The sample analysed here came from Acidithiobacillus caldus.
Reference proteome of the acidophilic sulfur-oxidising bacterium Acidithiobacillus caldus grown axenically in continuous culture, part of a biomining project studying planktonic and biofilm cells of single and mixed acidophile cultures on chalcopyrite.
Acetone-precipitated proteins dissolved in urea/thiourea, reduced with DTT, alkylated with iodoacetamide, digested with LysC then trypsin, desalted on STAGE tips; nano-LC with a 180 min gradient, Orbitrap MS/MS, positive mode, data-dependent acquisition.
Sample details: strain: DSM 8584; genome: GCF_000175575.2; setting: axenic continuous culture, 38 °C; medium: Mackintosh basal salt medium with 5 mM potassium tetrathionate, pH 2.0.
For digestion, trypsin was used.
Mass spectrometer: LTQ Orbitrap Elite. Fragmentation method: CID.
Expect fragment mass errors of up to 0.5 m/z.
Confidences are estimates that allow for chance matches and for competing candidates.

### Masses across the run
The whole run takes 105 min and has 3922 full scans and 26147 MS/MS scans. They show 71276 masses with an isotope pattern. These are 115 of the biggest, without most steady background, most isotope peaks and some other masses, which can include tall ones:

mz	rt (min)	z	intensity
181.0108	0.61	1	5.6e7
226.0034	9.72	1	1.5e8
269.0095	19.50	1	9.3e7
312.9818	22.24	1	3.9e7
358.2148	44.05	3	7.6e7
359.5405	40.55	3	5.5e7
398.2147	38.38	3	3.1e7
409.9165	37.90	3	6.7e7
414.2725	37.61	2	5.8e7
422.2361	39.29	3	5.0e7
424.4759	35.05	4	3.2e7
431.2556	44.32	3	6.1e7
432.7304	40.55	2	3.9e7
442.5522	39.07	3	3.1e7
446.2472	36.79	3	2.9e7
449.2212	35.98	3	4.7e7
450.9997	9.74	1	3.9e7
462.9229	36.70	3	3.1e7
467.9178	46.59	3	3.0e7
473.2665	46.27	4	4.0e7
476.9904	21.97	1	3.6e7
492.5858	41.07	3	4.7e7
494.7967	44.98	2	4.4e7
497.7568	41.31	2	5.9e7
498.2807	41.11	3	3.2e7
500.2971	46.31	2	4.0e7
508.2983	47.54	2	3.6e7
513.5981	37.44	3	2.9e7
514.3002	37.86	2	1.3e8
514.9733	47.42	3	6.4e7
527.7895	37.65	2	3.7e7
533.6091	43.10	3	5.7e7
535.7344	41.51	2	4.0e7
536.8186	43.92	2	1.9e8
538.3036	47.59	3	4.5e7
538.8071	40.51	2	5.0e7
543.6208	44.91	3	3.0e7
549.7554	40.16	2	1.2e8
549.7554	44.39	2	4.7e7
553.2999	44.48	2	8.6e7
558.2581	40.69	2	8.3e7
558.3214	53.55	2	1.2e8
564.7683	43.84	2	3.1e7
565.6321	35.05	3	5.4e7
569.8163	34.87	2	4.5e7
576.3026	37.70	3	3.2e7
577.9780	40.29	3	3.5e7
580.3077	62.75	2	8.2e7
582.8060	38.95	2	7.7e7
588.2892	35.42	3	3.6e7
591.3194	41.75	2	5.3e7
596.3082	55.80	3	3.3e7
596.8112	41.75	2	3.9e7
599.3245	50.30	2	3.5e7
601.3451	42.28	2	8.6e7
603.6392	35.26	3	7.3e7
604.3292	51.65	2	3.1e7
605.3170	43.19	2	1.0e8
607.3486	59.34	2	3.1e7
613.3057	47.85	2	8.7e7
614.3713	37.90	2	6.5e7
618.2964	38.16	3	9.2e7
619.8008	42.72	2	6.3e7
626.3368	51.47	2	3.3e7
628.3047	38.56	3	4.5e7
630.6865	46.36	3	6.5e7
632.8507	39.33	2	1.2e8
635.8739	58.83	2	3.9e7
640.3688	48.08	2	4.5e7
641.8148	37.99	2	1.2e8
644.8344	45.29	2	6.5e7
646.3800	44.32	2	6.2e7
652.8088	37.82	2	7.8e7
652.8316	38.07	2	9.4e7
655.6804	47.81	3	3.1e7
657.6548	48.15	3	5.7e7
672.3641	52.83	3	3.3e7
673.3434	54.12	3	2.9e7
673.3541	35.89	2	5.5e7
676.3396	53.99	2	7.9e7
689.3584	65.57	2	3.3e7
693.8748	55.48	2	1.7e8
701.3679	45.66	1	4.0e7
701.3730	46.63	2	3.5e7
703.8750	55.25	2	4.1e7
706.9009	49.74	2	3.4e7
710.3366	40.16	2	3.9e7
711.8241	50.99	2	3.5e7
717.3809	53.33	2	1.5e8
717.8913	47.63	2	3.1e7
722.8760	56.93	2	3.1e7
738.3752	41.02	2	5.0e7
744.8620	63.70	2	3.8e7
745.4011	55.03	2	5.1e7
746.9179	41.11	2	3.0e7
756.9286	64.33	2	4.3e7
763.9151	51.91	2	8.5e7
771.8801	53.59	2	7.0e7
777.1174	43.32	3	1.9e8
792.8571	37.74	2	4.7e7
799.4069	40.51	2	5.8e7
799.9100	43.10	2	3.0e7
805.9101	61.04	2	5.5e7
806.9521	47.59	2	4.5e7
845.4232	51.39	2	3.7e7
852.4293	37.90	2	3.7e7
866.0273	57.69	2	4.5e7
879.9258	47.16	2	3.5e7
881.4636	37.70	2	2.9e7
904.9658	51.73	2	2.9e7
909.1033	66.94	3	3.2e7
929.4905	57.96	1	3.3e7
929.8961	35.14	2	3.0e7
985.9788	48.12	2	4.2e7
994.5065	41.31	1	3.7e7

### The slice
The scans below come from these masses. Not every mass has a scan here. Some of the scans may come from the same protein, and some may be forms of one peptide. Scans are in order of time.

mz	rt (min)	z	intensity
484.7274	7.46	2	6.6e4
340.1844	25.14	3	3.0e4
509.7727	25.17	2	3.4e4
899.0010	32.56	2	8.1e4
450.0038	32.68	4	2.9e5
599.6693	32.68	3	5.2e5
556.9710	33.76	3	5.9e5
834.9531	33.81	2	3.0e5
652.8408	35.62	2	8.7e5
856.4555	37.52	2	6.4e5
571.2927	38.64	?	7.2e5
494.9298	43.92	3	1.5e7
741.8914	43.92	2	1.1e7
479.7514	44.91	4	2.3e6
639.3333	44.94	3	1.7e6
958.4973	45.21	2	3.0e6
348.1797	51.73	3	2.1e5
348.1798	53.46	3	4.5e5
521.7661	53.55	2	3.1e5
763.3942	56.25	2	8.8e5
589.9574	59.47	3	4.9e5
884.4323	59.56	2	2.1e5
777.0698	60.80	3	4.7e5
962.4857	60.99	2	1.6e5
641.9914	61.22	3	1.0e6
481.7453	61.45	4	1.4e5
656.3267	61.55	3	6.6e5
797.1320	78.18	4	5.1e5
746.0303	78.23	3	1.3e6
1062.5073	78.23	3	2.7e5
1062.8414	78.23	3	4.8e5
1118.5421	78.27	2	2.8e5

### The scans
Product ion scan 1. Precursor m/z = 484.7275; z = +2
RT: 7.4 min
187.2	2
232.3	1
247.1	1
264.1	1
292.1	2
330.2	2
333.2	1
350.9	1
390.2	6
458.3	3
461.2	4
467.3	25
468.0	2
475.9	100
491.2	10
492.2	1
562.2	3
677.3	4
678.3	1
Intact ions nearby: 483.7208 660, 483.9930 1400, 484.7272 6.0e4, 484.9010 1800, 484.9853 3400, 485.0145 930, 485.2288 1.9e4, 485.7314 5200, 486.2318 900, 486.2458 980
Annotated peaks: 264.1 [a2], 292.1 [b2], 333.2 [y3], 390.2 [y4], 461.2 [b4-NH3], 475.9 [precursor-H2O++], 491.2 [y5], 492.2 [y5 iso1], 562.2 [b5-NH3], 677.3 [y7], 678.3 [y7 iso1]
Potential peptides:
1. QYGETGTGR (secure, 99%)

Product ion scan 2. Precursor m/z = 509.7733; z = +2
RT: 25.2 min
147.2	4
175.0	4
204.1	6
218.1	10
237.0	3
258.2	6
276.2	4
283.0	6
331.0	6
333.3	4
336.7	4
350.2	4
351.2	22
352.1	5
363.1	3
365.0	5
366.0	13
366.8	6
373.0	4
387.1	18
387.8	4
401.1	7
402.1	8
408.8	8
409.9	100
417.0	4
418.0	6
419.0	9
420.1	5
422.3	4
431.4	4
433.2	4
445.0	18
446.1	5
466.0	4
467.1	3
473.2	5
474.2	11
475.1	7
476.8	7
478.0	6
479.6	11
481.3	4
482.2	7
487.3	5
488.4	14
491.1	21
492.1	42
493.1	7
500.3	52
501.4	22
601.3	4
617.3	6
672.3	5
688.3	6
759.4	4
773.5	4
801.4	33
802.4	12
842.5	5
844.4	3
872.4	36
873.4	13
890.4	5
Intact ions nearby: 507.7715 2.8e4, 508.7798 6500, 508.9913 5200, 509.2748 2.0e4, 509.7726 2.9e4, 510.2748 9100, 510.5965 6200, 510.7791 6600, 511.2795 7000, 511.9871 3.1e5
Annotated peaks: 147.2 [y1], 218.1 [y2], 402.1 [y4], 409.9 [y7++], 474.2 [y8++], 488.4 [b4], 500.3 [precursor-H2O++], 617.3 [b5], 688.3 [b6], 801.4 [b7], 802.4 [b7 iso1], 872.4 [b8], 873.4 [b8 iso1]
Potential peptides:
1. AEMREAIAK (secure, 99%)

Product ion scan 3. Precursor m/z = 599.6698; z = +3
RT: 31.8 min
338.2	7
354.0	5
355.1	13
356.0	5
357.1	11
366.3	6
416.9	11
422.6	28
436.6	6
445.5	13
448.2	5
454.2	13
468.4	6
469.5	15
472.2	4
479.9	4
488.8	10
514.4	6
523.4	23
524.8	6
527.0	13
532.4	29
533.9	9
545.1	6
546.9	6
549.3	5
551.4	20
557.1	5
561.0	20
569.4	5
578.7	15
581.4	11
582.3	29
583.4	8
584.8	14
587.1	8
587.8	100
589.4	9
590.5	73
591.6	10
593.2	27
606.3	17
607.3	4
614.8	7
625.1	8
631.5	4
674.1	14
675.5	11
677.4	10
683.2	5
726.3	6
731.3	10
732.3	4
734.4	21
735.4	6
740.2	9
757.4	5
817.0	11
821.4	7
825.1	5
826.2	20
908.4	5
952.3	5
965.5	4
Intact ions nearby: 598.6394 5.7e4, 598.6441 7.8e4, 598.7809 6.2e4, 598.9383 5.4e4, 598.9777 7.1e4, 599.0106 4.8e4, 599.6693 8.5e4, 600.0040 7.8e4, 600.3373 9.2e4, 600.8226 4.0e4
Annotated peaks: 445.5 [b9++], 448.2 [y4], 488.8 [b10++], 523.4 [b11-H2O++], 532.4 [b11++], 533.9 [y12++], 549.3 [y5], 561.0 [b12++], 587.8 [b13-H2O++ or b13-NH3++], 589.4 [y6-NH3], 606.3 [y6], 607.3 [y6 iso1], 675.5 [b15++], 677.4 [y7], 731.3 [b7], 732.3 [b7 iso1], 734.4 [y8], 735.4 [y8 iso1], 817.0 [b18-H2O++], 821.4 [y9], 826.2 [b18++ or y18-H2O++], 908.4 [y10], 965.5 [y11]
Potential peptides:
1. KHPVVAVTGSSGAGTTTVK (secure, 99%)

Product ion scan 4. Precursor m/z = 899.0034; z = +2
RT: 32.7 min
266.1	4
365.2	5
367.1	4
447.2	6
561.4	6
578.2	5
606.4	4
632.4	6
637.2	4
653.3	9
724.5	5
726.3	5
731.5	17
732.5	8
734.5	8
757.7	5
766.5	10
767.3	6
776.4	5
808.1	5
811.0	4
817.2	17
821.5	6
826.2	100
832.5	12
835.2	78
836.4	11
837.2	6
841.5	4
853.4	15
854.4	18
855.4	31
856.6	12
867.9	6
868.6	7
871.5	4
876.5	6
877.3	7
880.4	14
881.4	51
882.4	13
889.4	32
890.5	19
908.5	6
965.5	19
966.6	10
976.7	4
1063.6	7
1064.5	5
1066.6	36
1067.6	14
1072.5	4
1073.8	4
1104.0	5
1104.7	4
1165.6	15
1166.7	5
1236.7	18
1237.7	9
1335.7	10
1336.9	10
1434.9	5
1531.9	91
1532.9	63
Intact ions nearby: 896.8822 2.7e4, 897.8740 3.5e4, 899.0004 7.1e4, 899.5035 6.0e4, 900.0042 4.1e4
The same neutral mass as scan 3, at another charge. Shared peaks include scan 3's b7, y6, y8, y9, y10 and y11.
Annotated peaks: 266.1 [b2], 561.4 [b5], 606.4 [y6], 632.4 [b6], 731.5 [b7], 732.5 [b7 iso1], 734.5 [y8], 766.5 [y17++], 817.2 [b18-H2O++], 821.5 [y9], 826.2 [b18++ or y18-H2O++], 832.5 [b8], 835.2 [y18++], 871.5 [b9-H2O], 908.5 [y10], 965.5 [y11], 966.6 [y11 iso1], 976.7 [b10], 1063.6 [b11], 1064.5 [b11 iso1], 1066.6 [y12], 1067.6 [y12 iso1], 1165.6 [y13], 1166.7 [y13 iso1], 1236.7 [y14], 1237.7 [y14 iso1], 1335.7 [y15], 1434.9 [y16], 1531.9 [y17], 1532.9 [y17 iso1]
Potential peptides:
1. KHPVVAVTGSSGAGTTTVK (secure, 99%)

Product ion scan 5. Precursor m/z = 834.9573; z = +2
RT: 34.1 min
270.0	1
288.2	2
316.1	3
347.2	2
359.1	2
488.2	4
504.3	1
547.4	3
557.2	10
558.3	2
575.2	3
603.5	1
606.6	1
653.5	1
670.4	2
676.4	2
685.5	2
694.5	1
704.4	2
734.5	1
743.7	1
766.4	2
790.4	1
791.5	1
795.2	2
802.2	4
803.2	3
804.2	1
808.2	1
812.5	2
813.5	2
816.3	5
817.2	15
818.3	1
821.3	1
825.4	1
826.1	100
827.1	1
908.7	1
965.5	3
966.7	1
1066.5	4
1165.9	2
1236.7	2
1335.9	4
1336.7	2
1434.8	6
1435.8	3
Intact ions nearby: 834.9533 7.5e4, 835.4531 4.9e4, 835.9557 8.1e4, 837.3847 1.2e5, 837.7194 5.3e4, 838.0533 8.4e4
Against scan 4, the neutral mass is about 128.09 Da lighter. The peaks in common include that scan's y8, y11, y12, y14, y16 and y17++.
Annotated peaks: 316.1 [b3-H2O], 347.2 [y3], 734.5 [y8], 766.4 [y17++], 826.1 [precursor-H2O++], 965.5 [y11], 966.7 [y11 iso1], 1066.5 [y12], 1236.7 [y14], 1434.8 [y16], 1435.8 [y16 iso1]
Potential peptides:
1. HPVVAVTGSSGAGTTTVK (probable, 90%)

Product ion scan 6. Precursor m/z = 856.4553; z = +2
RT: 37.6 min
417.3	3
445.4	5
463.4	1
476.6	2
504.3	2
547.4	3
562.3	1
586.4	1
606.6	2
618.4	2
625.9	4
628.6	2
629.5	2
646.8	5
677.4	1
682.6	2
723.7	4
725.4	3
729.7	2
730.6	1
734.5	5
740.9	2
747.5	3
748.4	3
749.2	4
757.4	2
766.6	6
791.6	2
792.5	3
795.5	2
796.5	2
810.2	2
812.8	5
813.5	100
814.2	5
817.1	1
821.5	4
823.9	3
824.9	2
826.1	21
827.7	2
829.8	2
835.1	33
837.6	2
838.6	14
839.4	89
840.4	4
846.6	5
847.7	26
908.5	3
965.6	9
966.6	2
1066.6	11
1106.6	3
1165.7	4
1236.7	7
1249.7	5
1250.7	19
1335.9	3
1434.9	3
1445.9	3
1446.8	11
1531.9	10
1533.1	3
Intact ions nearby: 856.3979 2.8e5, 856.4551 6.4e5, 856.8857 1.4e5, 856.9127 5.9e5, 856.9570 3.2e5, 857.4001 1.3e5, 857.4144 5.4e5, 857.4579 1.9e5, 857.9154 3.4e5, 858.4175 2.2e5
Compared with scan 5, this peptide measures about 43.00 Da heavier. Shared peaks include that scan's y8, y11, y12, y16 and y17++.
Annotated peaks: 547.4 [b5], 606.6 [y6], 618.4 [a6], 734.5 [y8], 747.5 [b7], 766.6 [y17++], 821.5 [y9], 847.7 [precursor-H2O++], 908.5 [y10], 965.6 [y11], 966.6 [y11 iso1], 1066.6 [y12], 1106.6 [b12], 1165.7 [y13], 1335.9 [y15], 1434.9 [y16], 1531.9 [y17], 1533.1 [y17 iso1]
Potential peptides:
1. (carb)-HPVVAVTGSSGAGTTTVK (probable, 90%)

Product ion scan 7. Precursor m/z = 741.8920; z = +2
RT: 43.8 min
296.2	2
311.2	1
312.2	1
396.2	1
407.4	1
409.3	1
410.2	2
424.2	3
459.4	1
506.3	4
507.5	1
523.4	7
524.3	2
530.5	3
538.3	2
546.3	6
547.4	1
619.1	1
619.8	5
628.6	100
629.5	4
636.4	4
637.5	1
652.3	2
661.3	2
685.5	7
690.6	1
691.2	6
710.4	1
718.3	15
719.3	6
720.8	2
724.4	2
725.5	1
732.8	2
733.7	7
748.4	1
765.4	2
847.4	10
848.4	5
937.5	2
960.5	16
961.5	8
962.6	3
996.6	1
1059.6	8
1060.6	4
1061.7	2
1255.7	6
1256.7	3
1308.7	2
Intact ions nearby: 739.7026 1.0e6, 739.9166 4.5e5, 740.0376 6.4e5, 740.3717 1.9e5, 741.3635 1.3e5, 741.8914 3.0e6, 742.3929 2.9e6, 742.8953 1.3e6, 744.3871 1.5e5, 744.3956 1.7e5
Annotated peaks: 312.2 [y2], 424.2 [b4], 506.3 [b5-NH3], 507.5 [b5-NH3 iso1], 523.4 [b5], 524.3 [b5 iso1], 530.5 [y9++], 546.3 [y4], 547.4 [y4 iso1], 628.6 [y11++], 636.4 [b6], 637.5 [b6 iso1], 661.3 [y5], 685.5 [y12++], 718.3 [y6], 719.3 [y6 iso1], 765.4 [b7], 847.4 [y7], 848.4 [y7 iso1], 937.5 [b9], 960.5 [y8], 961.5 [y8 iso1], 1059.6 [y9], 1060.6 [y9 iso1], 1255.7 [y11], 1256.7 [y11 iso1], 1308.7 [b12]
Potential peptides:
1. INPVVIEGDSFHR (secure, 99%)

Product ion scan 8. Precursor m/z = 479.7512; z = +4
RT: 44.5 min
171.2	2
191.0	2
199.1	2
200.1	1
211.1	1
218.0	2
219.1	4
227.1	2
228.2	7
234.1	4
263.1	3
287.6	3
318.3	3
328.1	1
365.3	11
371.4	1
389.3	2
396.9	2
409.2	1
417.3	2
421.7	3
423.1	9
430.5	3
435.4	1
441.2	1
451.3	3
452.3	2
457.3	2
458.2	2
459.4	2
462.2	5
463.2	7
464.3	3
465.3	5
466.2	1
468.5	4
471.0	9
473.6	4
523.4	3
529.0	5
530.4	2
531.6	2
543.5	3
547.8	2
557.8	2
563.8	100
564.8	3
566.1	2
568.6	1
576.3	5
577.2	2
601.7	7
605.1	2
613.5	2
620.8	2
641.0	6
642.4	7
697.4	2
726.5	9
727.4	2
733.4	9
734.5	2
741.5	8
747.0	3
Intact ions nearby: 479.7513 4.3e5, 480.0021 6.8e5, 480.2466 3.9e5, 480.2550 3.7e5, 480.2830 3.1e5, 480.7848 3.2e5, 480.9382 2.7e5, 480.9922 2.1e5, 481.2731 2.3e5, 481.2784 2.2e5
Annotated peaks: 228.2 [b2], 523.4 [b5], 563.8 [y14+++], 576.3 [y9++], 641.0 [y10++], 697.4 [y11++], 733.4 [b13++], 747.0 [y12++]
Potential peptides:
1. INPVVIEGDSFHRYNR (secure, 99%)

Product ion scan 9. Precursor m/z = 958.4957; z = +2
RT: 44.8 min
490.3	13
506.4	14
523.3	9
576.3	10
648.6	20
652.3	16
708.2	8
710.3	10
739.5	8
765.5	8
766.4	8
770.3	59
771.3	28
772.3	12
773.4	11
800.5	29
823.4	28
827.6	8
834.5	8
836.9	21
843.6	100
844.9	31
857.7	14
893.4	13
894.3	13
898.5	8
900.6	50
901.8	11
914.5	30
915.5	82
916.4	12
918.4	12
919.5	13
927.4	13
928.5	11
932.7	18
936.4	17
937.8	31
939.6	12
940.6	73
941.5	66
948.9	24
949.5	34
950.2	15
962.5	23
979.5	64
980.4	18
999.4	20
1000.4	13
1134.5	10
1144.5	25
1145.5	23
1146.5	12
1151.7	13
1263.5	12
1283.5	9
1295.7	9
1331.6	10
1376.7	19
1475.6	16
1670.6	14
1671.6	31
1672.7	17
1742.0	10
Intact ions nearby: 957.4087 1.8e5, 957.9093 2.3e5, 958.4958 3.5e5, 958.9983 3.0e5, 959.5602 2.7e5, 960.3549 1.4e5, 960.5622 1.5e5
Compared with scan 7, the neutral mass is about 433.21 Da heavier. Shared peaks include that scan's b5, b7 and b9. Moved by the same mass, divided by the ion's charge: that scan's b12 to 1742.0 (b15 here), y4 to 979.5 (y7 here), y6 to 1151.7 (y9 here), y11++ to 844.9 (y14++ here).
Annotated peaks: 506.4 [b5-NH3], 523.3 [b5], 576.3 [y9++], 765.5 [b7], 844.9 [y14++], 919.5 [b9-H2O], 937.8 [b9], 949.5 [precursor-H2O++], 962.5 [y7-NH3], 979.5 [y7], 980.4 [y7 iso1], 1134.5 [y9-NH3], 1151.7 [y9], 1263.5 [y10-NH3], 1376.7 [y11-NH3], 1475.6 [y12-NH3], 1742.0 [b15]
Potential peptides:
1. INPVVIEGDSFHRYNR (probable, 90%)

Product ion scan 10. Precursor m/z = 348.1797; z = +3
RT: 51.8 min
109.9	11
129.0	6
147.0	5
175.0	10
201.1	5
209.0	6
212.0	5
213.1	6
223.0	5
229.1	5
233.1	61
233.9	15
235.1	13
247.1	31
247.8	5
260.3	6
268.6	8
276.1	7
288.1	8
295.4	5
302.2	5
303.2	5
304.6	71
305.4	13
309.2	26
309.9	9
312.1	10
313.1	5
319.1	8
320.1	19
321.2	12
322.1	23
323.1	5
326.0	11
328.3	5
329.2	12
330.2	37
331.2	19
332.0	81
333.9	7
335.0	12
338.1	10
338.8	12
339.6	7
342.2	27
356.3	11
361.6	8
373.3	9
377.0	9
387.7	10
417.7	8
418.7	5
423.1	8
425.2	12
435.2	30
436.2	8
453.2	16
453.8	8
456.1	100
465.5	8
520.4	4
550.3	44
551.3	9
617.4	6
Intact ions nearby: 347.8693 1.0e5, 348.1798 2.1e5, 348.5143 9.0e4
Annotated peaks: 175.0 [y1], 209.0 [b2], 247.1 [b4++], 304.6 [b5++], 322.1 [y2], 338.1 [b3-H2O], 342.2 [precursor-H2O+++], 356.3 [b3], 417.7 [y6++], 435.2 [y3], 436.2 [y3 iso1], 453.2 [y7++], 550.3 [y4], 551.3 [y4 iso1]
Potential peptides:
1. HAFHDIFR (secure, 99%)

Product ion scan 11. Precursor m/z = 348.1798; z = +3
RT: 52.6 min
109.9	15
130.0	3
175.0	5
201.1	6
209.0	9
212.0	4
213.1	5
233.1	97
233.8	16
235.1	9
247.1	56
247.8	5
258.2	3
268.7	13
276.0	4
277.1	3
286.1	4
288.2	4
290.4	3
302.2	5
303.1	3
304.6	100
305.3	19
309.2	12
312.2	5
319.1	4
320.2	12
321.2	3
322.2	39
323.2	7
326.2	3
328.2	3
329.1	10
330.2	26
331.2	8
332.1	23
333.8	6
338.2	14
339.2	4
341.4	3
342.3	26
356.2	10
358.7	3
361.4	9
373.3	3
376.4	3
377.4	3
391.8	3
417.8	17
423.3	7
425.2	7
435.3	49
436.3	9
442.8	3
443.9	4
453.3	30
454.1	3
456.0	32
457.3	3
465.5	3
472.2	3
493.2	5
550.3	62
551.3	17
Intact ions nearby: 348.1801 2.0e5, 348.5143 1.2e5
Same precursor as scan 10. Recurring here: scan 10's b3, b4++, b5++, y2, y3, y4, y6++ and y7++.
Annotated peaks: 209.0 [b2], 247.1 [b4++], 304.6 [b5++], 322.2 [y2], 338.2 [b3-H2O], 342.3 [precursor-H2O+++], 356.2 [b3], 361.4 [b6++], 417.8 [y6++], 435.3 [y3], 436.3 [y3 iso1], 453.3 [y7++], 493.2 [b4], 550.3 [y4], 551.3 [y4 iso1]
Potential peptides:
1. HAFHDIFR (secure, 99%)

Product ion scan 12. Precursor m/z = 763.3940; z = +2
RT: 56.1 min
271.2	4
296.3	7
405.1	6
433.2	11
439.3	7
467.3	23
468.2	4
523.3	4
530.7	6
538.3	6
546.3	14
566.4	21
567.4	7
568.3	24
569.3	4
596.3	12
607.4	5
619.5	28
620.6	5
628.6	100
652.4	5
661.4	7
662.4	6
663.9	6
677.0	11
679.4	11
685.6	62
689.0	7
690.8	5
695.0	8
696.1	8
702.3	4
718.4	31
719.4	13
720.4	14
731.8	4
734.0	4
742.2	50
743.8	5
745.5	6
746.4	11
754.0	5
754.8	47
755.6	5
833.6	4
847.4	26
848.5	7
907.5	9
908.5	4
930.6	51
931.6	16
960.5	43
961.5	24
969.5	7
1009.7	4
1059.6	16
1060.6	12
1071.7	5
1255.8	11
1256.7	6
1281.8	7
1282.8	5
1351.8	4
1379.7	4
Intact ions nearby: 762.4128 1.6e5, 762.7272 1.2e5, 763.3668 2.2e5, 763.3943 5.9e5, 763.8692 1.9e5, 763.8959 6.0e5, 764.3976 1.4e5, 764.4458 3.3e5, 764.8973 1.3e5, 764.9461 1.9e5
Compared with scan 7, this peptide measures about 43.00 Da heavier. The peaks in common include scan 7's y5, y6, y7, y8, y9, y11, y11++ and y12++. Shifted by that mass: scan 7's b4 to 467.3, b5 to 566.4, b6 to 679.4.
Annotated peaks: 271.2 [b2], 439.3 [a4], 467.3 [b4], 468.2 [b4 iso1], 538.3 [a5], 546.3 [y4], 566.4 [b5], 567.4 [b5 iso1], 619.5 [y11-H2O++], 628.6 [y11++], 661.4 [y5], 679.4 [b6], 685.6 [y12++], 718.4 [y6], 719.4 [y6 iso1], 754.8 [precursor-H2O++], 847.4 [y7], 960.5 [y8], 961.5 [y8 iso1], 1059.6 [y9], 1060.6 [y9 iso1], 1255.8 [y11], 1256.7 [y11 iso1]
Potential peptides:
1. (carb)-INPVVIEGDSFHR (probable, 85%)

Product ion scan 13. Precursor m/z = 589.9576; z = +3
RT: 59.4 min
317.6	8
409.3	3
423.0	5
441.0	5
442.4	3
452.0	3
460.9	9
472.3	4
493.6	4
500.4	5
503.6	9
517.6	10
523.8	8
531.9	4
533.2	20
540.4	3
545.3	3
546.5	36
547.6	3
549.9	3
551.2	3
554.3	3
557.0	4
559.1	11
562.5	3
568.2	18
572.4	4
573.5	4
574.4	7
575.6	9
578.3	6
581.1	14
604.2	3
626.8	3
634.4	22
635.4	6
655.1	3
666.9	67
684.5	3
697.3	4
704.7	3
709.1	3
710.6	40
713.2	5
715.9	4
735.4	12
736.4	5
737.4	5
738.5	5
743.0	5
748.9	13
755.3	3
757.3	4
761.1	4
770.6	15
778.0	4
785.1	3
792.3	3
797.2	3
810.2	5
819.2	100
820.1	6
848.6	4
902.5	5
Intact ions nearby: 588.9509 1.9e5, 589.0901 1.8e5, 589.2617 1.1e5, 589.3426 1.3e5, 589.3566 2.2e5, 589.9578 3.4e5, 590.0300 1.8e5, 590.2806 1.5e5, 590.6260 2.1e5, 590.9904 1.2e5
Annotated peaks: 317.6 [y5++], 409.3 [y3], 460.9 [b7++], 517.6 [b8++], 546.5 [y13+++], 568.2 [b9++], 634.4 [y5], 635.4 [y5 iso1], 735.4 [y6], 736.4 [y6 iso1], 757.3 [b6], 770.6 [y12++], 819.2 [y13++], 848.6 [y7]
Potential peptides:
1. MPDYIHYITPQFSR (secure, 99%)

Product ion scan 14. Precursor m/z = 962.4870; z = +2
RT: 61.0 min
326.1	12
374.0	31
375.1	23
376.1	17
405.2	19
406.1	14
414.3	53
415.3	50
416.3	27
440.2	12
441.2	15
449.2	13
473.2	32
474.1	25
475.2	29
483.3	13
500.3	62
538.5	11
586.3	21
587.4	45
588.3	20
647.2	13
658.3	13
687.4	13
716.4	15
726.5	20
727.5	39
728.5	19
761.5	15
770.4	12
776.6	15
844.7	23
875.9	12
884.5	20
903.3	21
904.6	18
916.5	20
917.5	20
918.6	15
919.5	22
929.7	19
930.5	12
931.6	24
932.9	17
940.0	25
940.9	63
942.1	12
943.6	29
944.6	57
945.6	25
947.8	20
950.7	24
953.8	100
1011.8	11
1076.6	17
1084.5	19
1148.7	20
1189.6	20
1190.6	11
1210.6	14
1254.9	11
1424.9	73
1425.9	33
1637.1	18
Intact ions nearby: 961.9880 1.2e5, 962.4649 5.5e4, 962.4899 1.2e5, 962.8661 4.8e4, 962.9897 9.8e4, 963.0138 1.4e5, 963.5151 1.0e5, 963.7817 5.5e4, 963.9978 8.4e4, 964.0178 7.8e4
Annotated peaks: 483.3 [b4-NH3], 500.3 [b4], 770.4 [y12++], 776.6 [b6], 884.5 [y14++], 953.8 [precursor-H2O++], 1011.8 [y8], 1076.6 [b8], 1148.7 [y9], 1189.6 [b9], 1190.6 [b9 iso1], 1424.9 [y11], 1425.9 [y11 iso1]
Potential peptides:
1. RMPDYIHYITPQFSR (secure, 98%)

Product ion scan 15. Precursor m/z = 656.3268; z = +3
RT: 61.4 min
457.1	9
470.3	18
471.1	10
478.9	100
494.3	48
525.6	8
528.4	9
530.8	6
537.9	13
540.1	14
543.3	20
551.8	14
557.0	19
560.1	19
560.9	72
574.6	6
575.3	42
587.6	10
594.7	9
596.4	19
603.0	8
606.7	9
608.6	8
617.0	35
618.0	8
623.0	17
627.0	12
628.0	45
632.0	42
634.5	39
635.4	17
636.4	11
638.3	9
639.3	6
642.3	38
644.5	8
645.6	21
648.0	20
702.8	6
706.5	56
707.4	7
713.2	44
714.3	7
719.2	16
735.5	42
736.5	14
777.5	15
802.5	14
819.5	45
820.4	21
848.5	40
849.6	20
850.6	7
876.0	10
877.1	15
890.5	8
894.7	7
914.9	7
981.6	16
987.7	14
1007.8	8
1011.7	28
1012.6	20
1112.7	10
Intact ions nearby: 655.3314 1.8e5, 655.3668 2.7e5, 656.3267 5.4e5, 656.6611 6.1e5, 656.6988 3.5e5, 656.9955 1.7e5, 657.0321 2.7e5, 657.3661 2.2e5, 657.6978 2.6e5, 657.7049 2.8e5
Compared with scan 14, this peptide measures about 43.00 Da heavier. Recurring here: that scan's y8. Shifted by that mass: scan 14's b4 to 543.3, b6 to 819.5.
Annotated peaks: 478.9 [b7++], 543.3 [b4], 575.3 [y9++], 617.0 [b9++], 634.5 [y5], 635.4 [y5 iso1], 706.5 [b5], 707.4 [b5 iso1], 713.2 [y11++], 735.5 [y6], 736.5 [y6 iso1], 802.5 [b6-NH3], 819.5 [b6], 820.4 [b6 iso1], 848.5 [y7], 849.6 [y7 iso1], 1011.7 [y8], 1012.6 [y8 iso1]
Potential peptides:
1. (carb)-RMPDYIHYITPQFSR (favoured, 70%)

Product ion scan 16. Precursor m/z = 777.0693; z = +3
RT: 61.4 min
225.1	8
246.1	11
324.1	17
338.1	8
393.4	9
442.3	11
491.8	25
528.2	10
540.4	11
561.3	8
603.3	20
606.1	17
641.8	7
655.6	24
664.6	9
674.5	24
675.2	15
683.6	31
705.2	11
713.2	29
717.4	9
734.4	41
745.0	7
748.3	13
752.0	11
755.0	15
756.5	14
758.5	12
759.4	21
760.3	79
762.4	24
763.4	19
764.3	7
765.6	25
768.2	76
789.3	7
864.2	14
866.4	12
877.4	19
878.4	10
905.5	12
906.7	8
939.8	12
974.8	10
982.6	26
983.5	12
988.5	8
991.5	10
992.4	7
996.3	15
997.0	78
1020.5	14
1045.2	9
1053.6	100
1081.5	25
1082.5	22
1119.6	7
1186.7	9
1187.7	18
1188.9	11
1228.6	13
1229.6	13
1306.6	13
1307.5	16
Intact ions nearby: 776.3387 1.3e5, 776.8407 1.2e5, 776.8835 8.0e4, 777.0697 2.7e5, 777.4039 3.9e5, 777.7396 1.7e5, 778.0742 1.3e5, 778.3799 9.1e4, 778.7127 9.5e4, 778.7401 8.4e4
Annotated peaks: 225.1 [b2], 246.1 [y2], 338.1 [b3], 442.3 [b7++], 491.8 [b8++], 540.4 [b9++], 603.3 [y5], 606.1 [b10++], 655.6 [b11++], 674.5 [y12++], 713.2 [b12++ or b19-H2O+++], 717.4 [y6], 748.3 [y19+++], 864.2 [b15++], 866.4 [b7-NH3 or y15++], 905.5 [y8], 906.7 [y8 iso1], 939.8 [y16++], 982.6 [b8], 983.5 [b8 iso1], 1020.5 [y9], 1119.6 [y10]
Potential peptides:
1. SHINFQRVPMVDTSNPFIAR (secure, 99%)

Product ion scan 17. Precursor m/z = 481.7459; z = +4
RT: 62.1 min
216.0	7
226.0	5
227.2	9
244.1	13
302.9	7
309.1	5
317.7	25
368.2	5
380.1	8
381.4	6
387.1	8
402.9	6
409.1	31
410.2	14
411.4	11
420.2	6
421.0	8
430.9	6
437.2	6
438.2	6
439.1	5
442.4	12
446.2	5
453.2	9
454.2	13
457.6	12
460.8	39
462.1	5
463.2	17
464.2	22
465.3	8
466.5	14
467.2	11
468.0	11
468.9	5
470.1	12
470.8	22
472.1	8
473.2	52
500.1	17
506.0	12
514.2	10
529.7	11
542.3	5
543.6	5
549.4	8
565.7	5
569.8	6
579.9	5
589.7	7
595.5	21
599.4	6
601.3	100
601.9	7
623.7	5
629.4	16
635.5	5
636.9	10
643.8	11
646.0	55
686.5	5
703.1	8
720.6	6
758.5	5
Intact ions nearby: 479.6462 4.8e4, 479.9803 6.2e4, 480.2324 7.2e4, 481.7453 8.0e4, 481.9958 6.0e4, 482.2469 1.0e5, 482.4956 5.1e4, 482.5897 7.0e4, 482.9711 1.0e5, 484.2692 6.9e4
Compared with scan 13, this peptide measures about 156.10 Da heavier. The peaks in common include scan 13's y3 and y5++. Shifted by that mass, divided by the ion's charge: that scan's b8++ to 595.5 (b9++ here), b9++ to 646.0 (b10++ here).
Annotated peaks: 244.1 [y2-H2O], 317.7 [y5++], 409.1 [y3], 500.1 [b4], 514.2 [y12+++], 595.5 [b9++], 636.9 [b10-H2O++], 646.0 [b10++]
Potential peptides:
1. RMPDYIHYITPQFSR (probable, 95%)

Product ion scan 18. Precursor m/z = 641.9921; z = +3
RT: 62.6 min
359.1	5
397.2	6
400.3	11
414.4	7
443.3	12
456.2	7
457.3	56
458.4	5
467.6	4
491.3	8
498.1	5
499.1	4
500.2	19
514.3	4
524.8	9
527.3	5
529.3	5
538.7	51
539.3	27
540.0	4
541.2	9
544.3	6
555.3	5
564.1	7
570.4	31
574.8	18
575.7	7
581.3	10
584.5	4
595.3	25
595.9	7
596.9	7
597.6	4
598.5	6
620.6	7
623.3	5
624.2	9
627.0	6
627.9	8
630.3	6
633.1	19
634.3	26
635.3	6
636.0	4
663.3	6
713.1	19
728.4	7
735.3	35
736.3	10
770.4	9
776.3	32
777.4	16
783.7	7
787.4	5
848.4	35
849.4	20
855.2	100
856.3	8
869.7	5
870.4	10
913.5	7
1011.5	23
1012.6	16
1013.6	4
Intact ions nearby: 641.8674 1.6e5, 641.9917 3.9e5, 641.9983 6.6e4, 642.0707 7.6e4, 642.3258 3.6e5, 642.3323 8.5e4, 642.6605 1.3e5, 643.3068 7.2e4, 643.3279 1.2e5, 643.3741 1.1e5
Same neutral mass as scan 14, at another charge, but 2 min later. Recurring here: scan 14's b4, b6, y8 and y12++.
Annotated peaks: 457.3 [b7++], 500.2 [b4], 538.7 [b8++], 574.8 [y9++], 595.3 [b9++], 634.3 [y5], 663.3 [b5], 713.1 [y11++], 735.3 [y6], 736.3 [y6 iso1], 770.4 [y12++], 776.3 [b6], 777.4 [b6 iso1], 848.4 [y7], 849.4 [y7 iso1], 913.5 [b7], 1011.5 [y8], 1012.6 [y8 iso1]
Potential peptides:
1. RMPDYIHYITPQFSR (secure, 99%)

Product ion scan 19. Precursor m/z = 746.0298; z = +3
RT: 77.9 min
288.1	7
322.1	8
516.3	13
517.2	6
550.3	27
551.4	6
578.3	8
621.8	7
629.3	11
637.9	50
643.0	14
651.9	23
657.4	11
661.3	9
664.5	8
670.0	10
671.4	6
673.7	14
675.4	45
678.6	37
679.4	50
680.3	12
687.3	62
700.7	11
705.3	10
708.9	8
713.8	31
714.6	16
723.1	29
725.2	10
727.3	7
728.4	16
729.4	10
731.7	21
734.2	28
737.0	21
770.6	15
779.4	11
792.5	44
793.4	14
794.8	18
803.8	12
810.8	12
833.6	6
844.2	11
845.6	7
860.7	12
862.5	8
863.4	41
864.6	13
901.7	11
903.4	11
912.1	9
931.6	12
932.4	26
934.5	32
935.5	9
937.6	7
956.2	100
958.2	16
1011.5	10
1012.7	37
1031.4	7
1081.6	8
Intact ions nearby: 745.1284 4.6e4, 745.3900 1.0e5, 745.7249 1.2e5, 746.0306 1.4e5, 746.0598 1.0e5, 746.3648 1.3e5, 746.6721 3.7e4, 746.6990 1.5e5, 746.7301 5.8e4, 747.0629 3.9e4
Annotated peaks: 322.1 [y2 or b6++], 550.3 [y4], 551.4 [y4 iso1], 578.3 [b11++], 643.0 [b12-H2O++], 651.9 [b12++], 661.3 [y5-H2O], 679.4 [y5], 680.3 [y5 iso1], 687.3 [b13++], 713.8 [b14-H2O++], 723.1 [b14++], 770.6 [b15-H2O++], 779.4 [b15++], 792.5 [y6], 793.4 [y6 iso1], 844.2 [b16++], 845.6 [y7-H2O], 863.4 [y7], 864.6 [y7 iso1], 901.7 [b17++], 934.5 [y8], 935.5 [y8 iso1], 958.2 [b18++], 1011.5 [y18++], 1031.4 [b19++], 1081.6 [y9]
Potential peptides:
1. TISHFGPEGNDFAALEDLFR (secure, 99%)

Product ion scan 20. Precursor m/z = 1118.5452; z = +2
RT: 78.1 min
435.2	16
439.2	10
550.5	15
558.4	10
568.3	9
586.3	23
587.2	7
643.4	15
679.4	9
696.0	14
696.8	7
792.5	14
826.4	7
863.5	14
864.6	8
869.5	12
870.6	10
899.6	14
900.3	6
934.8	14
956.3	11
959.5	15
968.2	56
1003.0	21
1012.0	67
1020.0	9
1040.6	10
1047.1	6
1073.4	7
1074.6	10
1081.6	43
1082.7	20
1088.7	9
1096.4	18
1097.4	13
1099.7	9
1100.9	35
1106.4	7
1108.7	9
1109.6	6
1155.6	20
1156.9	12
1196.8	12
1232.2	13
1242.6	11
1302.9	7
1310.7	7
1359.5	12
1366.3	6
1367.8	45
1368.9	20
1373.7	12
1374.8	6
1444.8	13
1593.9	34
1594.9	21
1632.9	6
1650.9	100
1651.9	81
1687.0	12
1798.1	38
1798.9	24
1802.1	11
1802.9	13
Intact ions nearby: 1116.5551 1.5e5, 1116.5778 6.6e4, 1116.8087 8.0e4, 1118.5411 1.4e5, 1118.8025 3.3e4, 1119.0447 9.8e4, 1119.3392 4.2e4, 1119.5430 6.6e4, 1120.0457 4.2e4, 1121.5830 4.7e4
Same neutral mass as scan 19, at another charge and at about the same time. The peaks in common include scan 19's y4, y5, y6, y7, y8 and y9.
Annotated peaks: 435.2 [y3], 439.2 [b4], 550.5 [y4], 558.4 [a5], 568.3 [b5-H2O], 586.3 [b5], 587.2 [b5 iso1], 643.4 [b6], 679.4 [y5], 792.5 [y6], 826.4 [y15++], 863.5 [y7], 864.6 [y7 iso1], 869.5 [b8], 899.6 [y16++], 934.8 [y8], 968.2 [y17++], 1040.6 [b10], 1081.6 [y9], 1082.7 [y9 iso1], 1155.6 [b11], 1196.8 [y10], 1310.7 [y11], 1367.8 [y12], 1368.9 [y12 iso1], 1373.7 [b13], 1374.8 [b13 iso1], 1444.8 [b14], 1593.9 [y14], 1594.9 [y14 iso1], 1632.9 [y15-H2O], 1650.9 [y15], 1651.9 [y15 iso1], 1687.0 [b16], 1798.1 [y16], 1798.9 [y16 iso1]
Potential peptides:
1. TISHFGPEGNDFAALEDLFR (secure, 99%)

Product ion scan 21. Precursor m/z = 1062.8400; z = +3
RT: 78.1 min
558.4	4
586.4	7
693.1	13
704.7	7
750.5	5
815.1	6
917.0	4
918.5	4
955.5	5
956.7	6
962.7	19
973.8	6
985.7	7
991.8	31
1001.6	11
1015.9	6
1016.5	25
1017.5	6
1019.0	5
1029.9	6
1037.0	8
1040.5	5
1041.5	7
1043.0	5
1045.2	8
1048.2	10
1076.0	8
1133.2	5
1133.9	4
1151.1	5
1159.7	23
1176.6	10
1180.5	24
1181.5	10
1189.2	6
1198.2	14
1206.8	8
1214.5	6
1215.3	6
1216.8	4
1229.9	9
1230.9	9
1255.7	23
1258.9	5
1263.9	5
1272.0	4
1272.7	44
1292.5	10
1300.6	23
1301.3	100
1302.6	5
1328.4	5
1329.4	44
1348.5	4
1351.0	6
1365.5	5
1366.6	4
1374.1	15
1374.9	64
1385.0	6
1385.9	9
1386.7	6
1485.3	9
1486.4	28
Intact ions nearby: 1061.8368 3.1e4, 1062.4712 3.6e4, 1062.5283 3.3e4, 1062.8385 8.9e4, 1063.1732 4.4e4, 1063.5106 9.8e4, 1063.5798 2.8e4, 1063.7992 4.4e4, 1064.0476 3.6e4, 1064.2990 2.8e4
Annotated peaks: 586.4 [b5], 962.7 [y26+++], 991.8 [y27+++], 1016.5 [y18++], 1159.7 [y21++], 1255.7 [b22++ or y11-NH3], 1272.7 [y11], 1292.5 [y24-H2O++], 1301.3 [y24++], 1302.6 [b12], 1374.9 [y25++], 1385.9 [y12], 1386.7 [y12 iso1]
Potential peptides:
1. TISHFGPEGNDFAALEDLFRQ(deam)YGETGTGR (uncertain, 45%)
2. TISHFGPEGN(deam)DFAALEDLFRQYGETGTGR (outside chance, 15%)
The doubt is over which residue is modified.

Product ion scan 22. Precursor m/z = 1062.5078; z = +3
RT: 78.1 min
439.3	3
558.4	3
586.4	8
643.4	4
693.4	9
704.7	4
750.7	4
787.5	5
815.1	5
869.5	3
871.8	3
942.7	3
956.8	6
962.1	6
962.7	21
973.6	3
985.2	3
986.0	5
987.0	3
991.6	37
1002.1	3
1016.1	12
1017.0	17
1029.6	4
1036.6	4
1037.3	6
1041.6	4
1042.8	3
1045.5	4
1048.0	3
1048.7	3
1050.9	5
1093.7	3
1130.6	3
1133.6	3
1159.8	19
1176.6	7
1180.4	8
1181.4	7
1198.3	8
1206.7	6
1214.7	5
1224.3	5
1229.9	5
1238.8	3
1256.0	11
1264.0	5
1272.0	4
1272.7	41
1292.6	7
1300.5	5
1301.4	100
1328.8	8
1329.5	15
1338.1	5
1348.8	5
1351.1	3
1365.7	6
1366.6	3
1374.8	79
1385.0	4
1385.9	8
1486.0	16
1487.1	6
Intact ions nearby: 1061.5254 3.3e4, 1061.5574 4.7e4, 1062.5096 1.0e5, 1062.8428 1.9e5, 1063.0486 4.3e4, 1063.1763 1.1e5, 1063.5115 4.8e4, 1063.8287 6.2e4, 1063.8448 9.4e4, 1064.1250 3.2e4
Against scan 20, the neutral mass is about 949.43 Da heavier. The peaks in common include that scan's b4, b5, b6 and b8.
Annotated peaks: 439.3 [b4], 586.4 [b5], 643.4 [b6], 815.1 [y14++], 869.5 [b8], 942.7 [y17++], 1016.1 [y18++], 1130.6 [y20++], 1486.0 [y27++]
Potential peptides:
1. TISHFGPEGNDFAALEDLFRQYGETGTGR (probable, 90%)

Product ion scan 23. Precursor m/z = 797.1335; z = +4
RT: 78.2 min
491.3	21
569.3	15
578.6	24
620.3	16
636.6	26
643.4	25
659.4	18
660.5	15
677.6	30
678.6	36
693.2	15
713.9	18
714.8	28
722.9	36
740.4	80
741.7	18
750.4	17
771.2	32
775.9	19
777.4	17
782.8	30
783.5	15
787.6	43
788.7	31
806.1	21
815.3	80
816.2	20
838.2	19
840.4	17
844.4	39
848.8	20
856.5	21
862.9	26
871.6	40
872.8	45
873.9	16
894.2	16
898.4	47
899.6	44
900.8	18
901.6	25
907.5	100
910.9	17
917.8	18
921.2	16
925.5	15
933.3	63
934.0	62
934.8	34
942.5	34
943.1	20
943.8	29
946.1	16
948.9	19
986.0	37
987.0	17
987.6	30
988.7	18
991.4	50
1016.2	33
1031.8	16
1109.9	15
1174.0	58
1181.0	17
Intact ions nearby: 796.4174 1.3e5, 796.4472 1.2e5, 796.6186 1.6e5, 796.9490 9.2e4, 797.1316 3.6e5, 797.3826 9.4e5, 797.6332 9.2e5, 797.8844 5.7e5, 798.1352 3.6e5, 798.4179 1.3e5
Same neutral mass as scan 22, at another charge and at about the same time. Shared peaks include that scan's b6, y14++, y17++ and y18++.
Annotated peaks: 491.3 [y5], 620.3 [y6], 643.4 [b6], 722.9 [b14++], 740.4 [b7], 750.4 [y13++], 815.3 [y14++], 840.4 [y8], 871.6 [y15++], 901.6 [b17++], 942.5 [y17++], 991.4 [y27+++], 1016.2 [y18++], 1031.8 [b19++], 1109.9 [b20++], 1174.0 [b21++]
Potential peptides:
1. TISHFGPEGNDFAALEDLFRQYGETGTGR (secure, 99%)

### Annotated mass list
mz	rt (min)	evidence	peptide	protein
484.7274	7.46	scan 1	QYGETGTGR	Phosphoribulokinase (A0A1E7YM60)
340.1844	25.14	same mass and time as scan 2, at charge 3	AEMREAIAK	Phosphoribulokinase (A0A1E7YM60)
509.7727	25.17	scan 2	AEMREAIAK	Phosphoribulokinase (A0A1E7YM60)
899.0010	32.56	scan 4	KHPVVAVTGSSGAGTTTVK	Phosphoribulokinase (A0A1E7YM60)
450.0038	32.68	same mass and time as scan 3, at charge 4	KHPVVAVTGSSGAGTTTVK	Phosphoribulokinase (A0A1E7YM60)
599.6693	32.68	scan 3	KHPVVAVTGSSGAGTTTVK	Phosphoribulokinase (A0A1E7YM60)
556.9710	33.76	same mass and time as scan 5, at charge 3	HPVVAVTGSSGAGTTTVK	Phosphoribulokinase (A0A1E7YM60)
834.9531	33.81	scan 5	HPVVAVTGSSGAGTTTVK	Phosphoribulokinase (A0A1E7YM60)
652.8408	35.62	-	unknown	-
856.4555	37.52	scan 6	(carb)-HPVVAVTGSSGAGTTTVK	Phosphoribulokinase (A0A1E7YM60)
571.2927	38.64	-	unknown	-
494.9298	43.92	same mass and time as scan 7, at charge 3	INPVVIEGDSFHR	Phosphoribulokinase (A0A1E7YM60)
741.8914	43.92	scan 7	INPVVIEGDSFHR	Phosphoribulokinase (A0A1E7YM60)
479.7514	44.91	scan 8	INPVVIEGDSFHRYNR	Phosphoribulokinase (A0A1E7YM60)
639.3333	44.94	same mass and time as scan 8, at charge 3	INPVVIEGDSFHRYNR	Phosphoribulokinase (A0A1E7YM60)
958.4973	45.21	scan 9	INPVVIEGDSFHRYNR	Phosphoribulokinase (A0A1E7YM60)
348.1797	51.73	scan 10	HAFHDIFR	Phosphoribulokinase (A0A1E7YM60)
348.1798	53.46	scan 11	HAFHDIFR	Phosphoribulokinase (A0A1E7YM60)
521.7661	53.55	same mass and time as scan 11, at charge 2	HAFHDIFR	Phosphoribulokinase (A0A1E7YM60)
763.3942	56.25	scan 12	(carb)-INPVVIEGDSFHR	Phosphoribulokinase (A0A1E7YM60)
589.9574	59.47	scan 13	MPDYIHYITPQFSR	Phosphoribulokinase (A0A1E7YM60)
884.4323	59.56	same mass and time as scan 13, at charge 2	MPDYIHYITPQFSR	Phosphoribulokinase (A0A1E7YM60)
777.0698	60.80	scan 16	SHINFQRVPMVDTSNPFIAR	Phosphoribulokinase (A0A1E7YM60)
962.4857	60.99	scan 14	RMPDYIHYITPQFSR	Phosphoribulokinase (A0A1E7YM60)
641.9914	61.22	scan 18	RMPDYIHYITPQFSR	Phosphoribulokinase (A0A1E7YM60)
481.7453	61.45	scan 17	RMPDYIHYITPQFSR	Phosphoribulokinase (A0A1E7YM60)
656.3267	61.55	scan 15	(carb)-RMPDYIHYITPQFSR (uncertain)	Phosphoribulokinase (A0A1E7YM60), if the peptide is right
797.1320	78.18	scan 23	TISHFGPEGNDFAALEDLFRQYGETGTGR	Phosphoribulokinase (A0A1E7YM60)
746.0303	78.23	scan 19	TISHFGPEGNDFAALEDLFR	Phosphoribulokinase (A0A1E7YM60)
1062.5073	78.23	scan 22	TISHFGPEGNDFAALEDLFRQYGETGTGR	Phosphoribulokinase (A0A1E7YM60)
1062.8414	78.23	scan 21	TISHFGPEGNDFAALEDLFRQ(deam)YGETGTGR (only a guess)	Phosphoribulokinase (A0A1E7YM60), if the peptide is right
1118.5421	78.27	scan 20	TISHFGPEGNDFAALEDLFR	Phosphoribulokinase (A0A1E7YM60)

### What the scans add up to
- Scans 1, 2, 3, 4, 5, 6, 7, 8, 9, 10, 11, 12, 13, 14, 16, 17, 18, 19, 20, 22 and 23: 12 peptides of Phosphoribulokinase (BAE27_08340, A0A1E7YM60). These scans cover residues 4-30, 34-58, 65-93 and 186-220 of its 290 residues. Scans 15 and 21 may belong here too.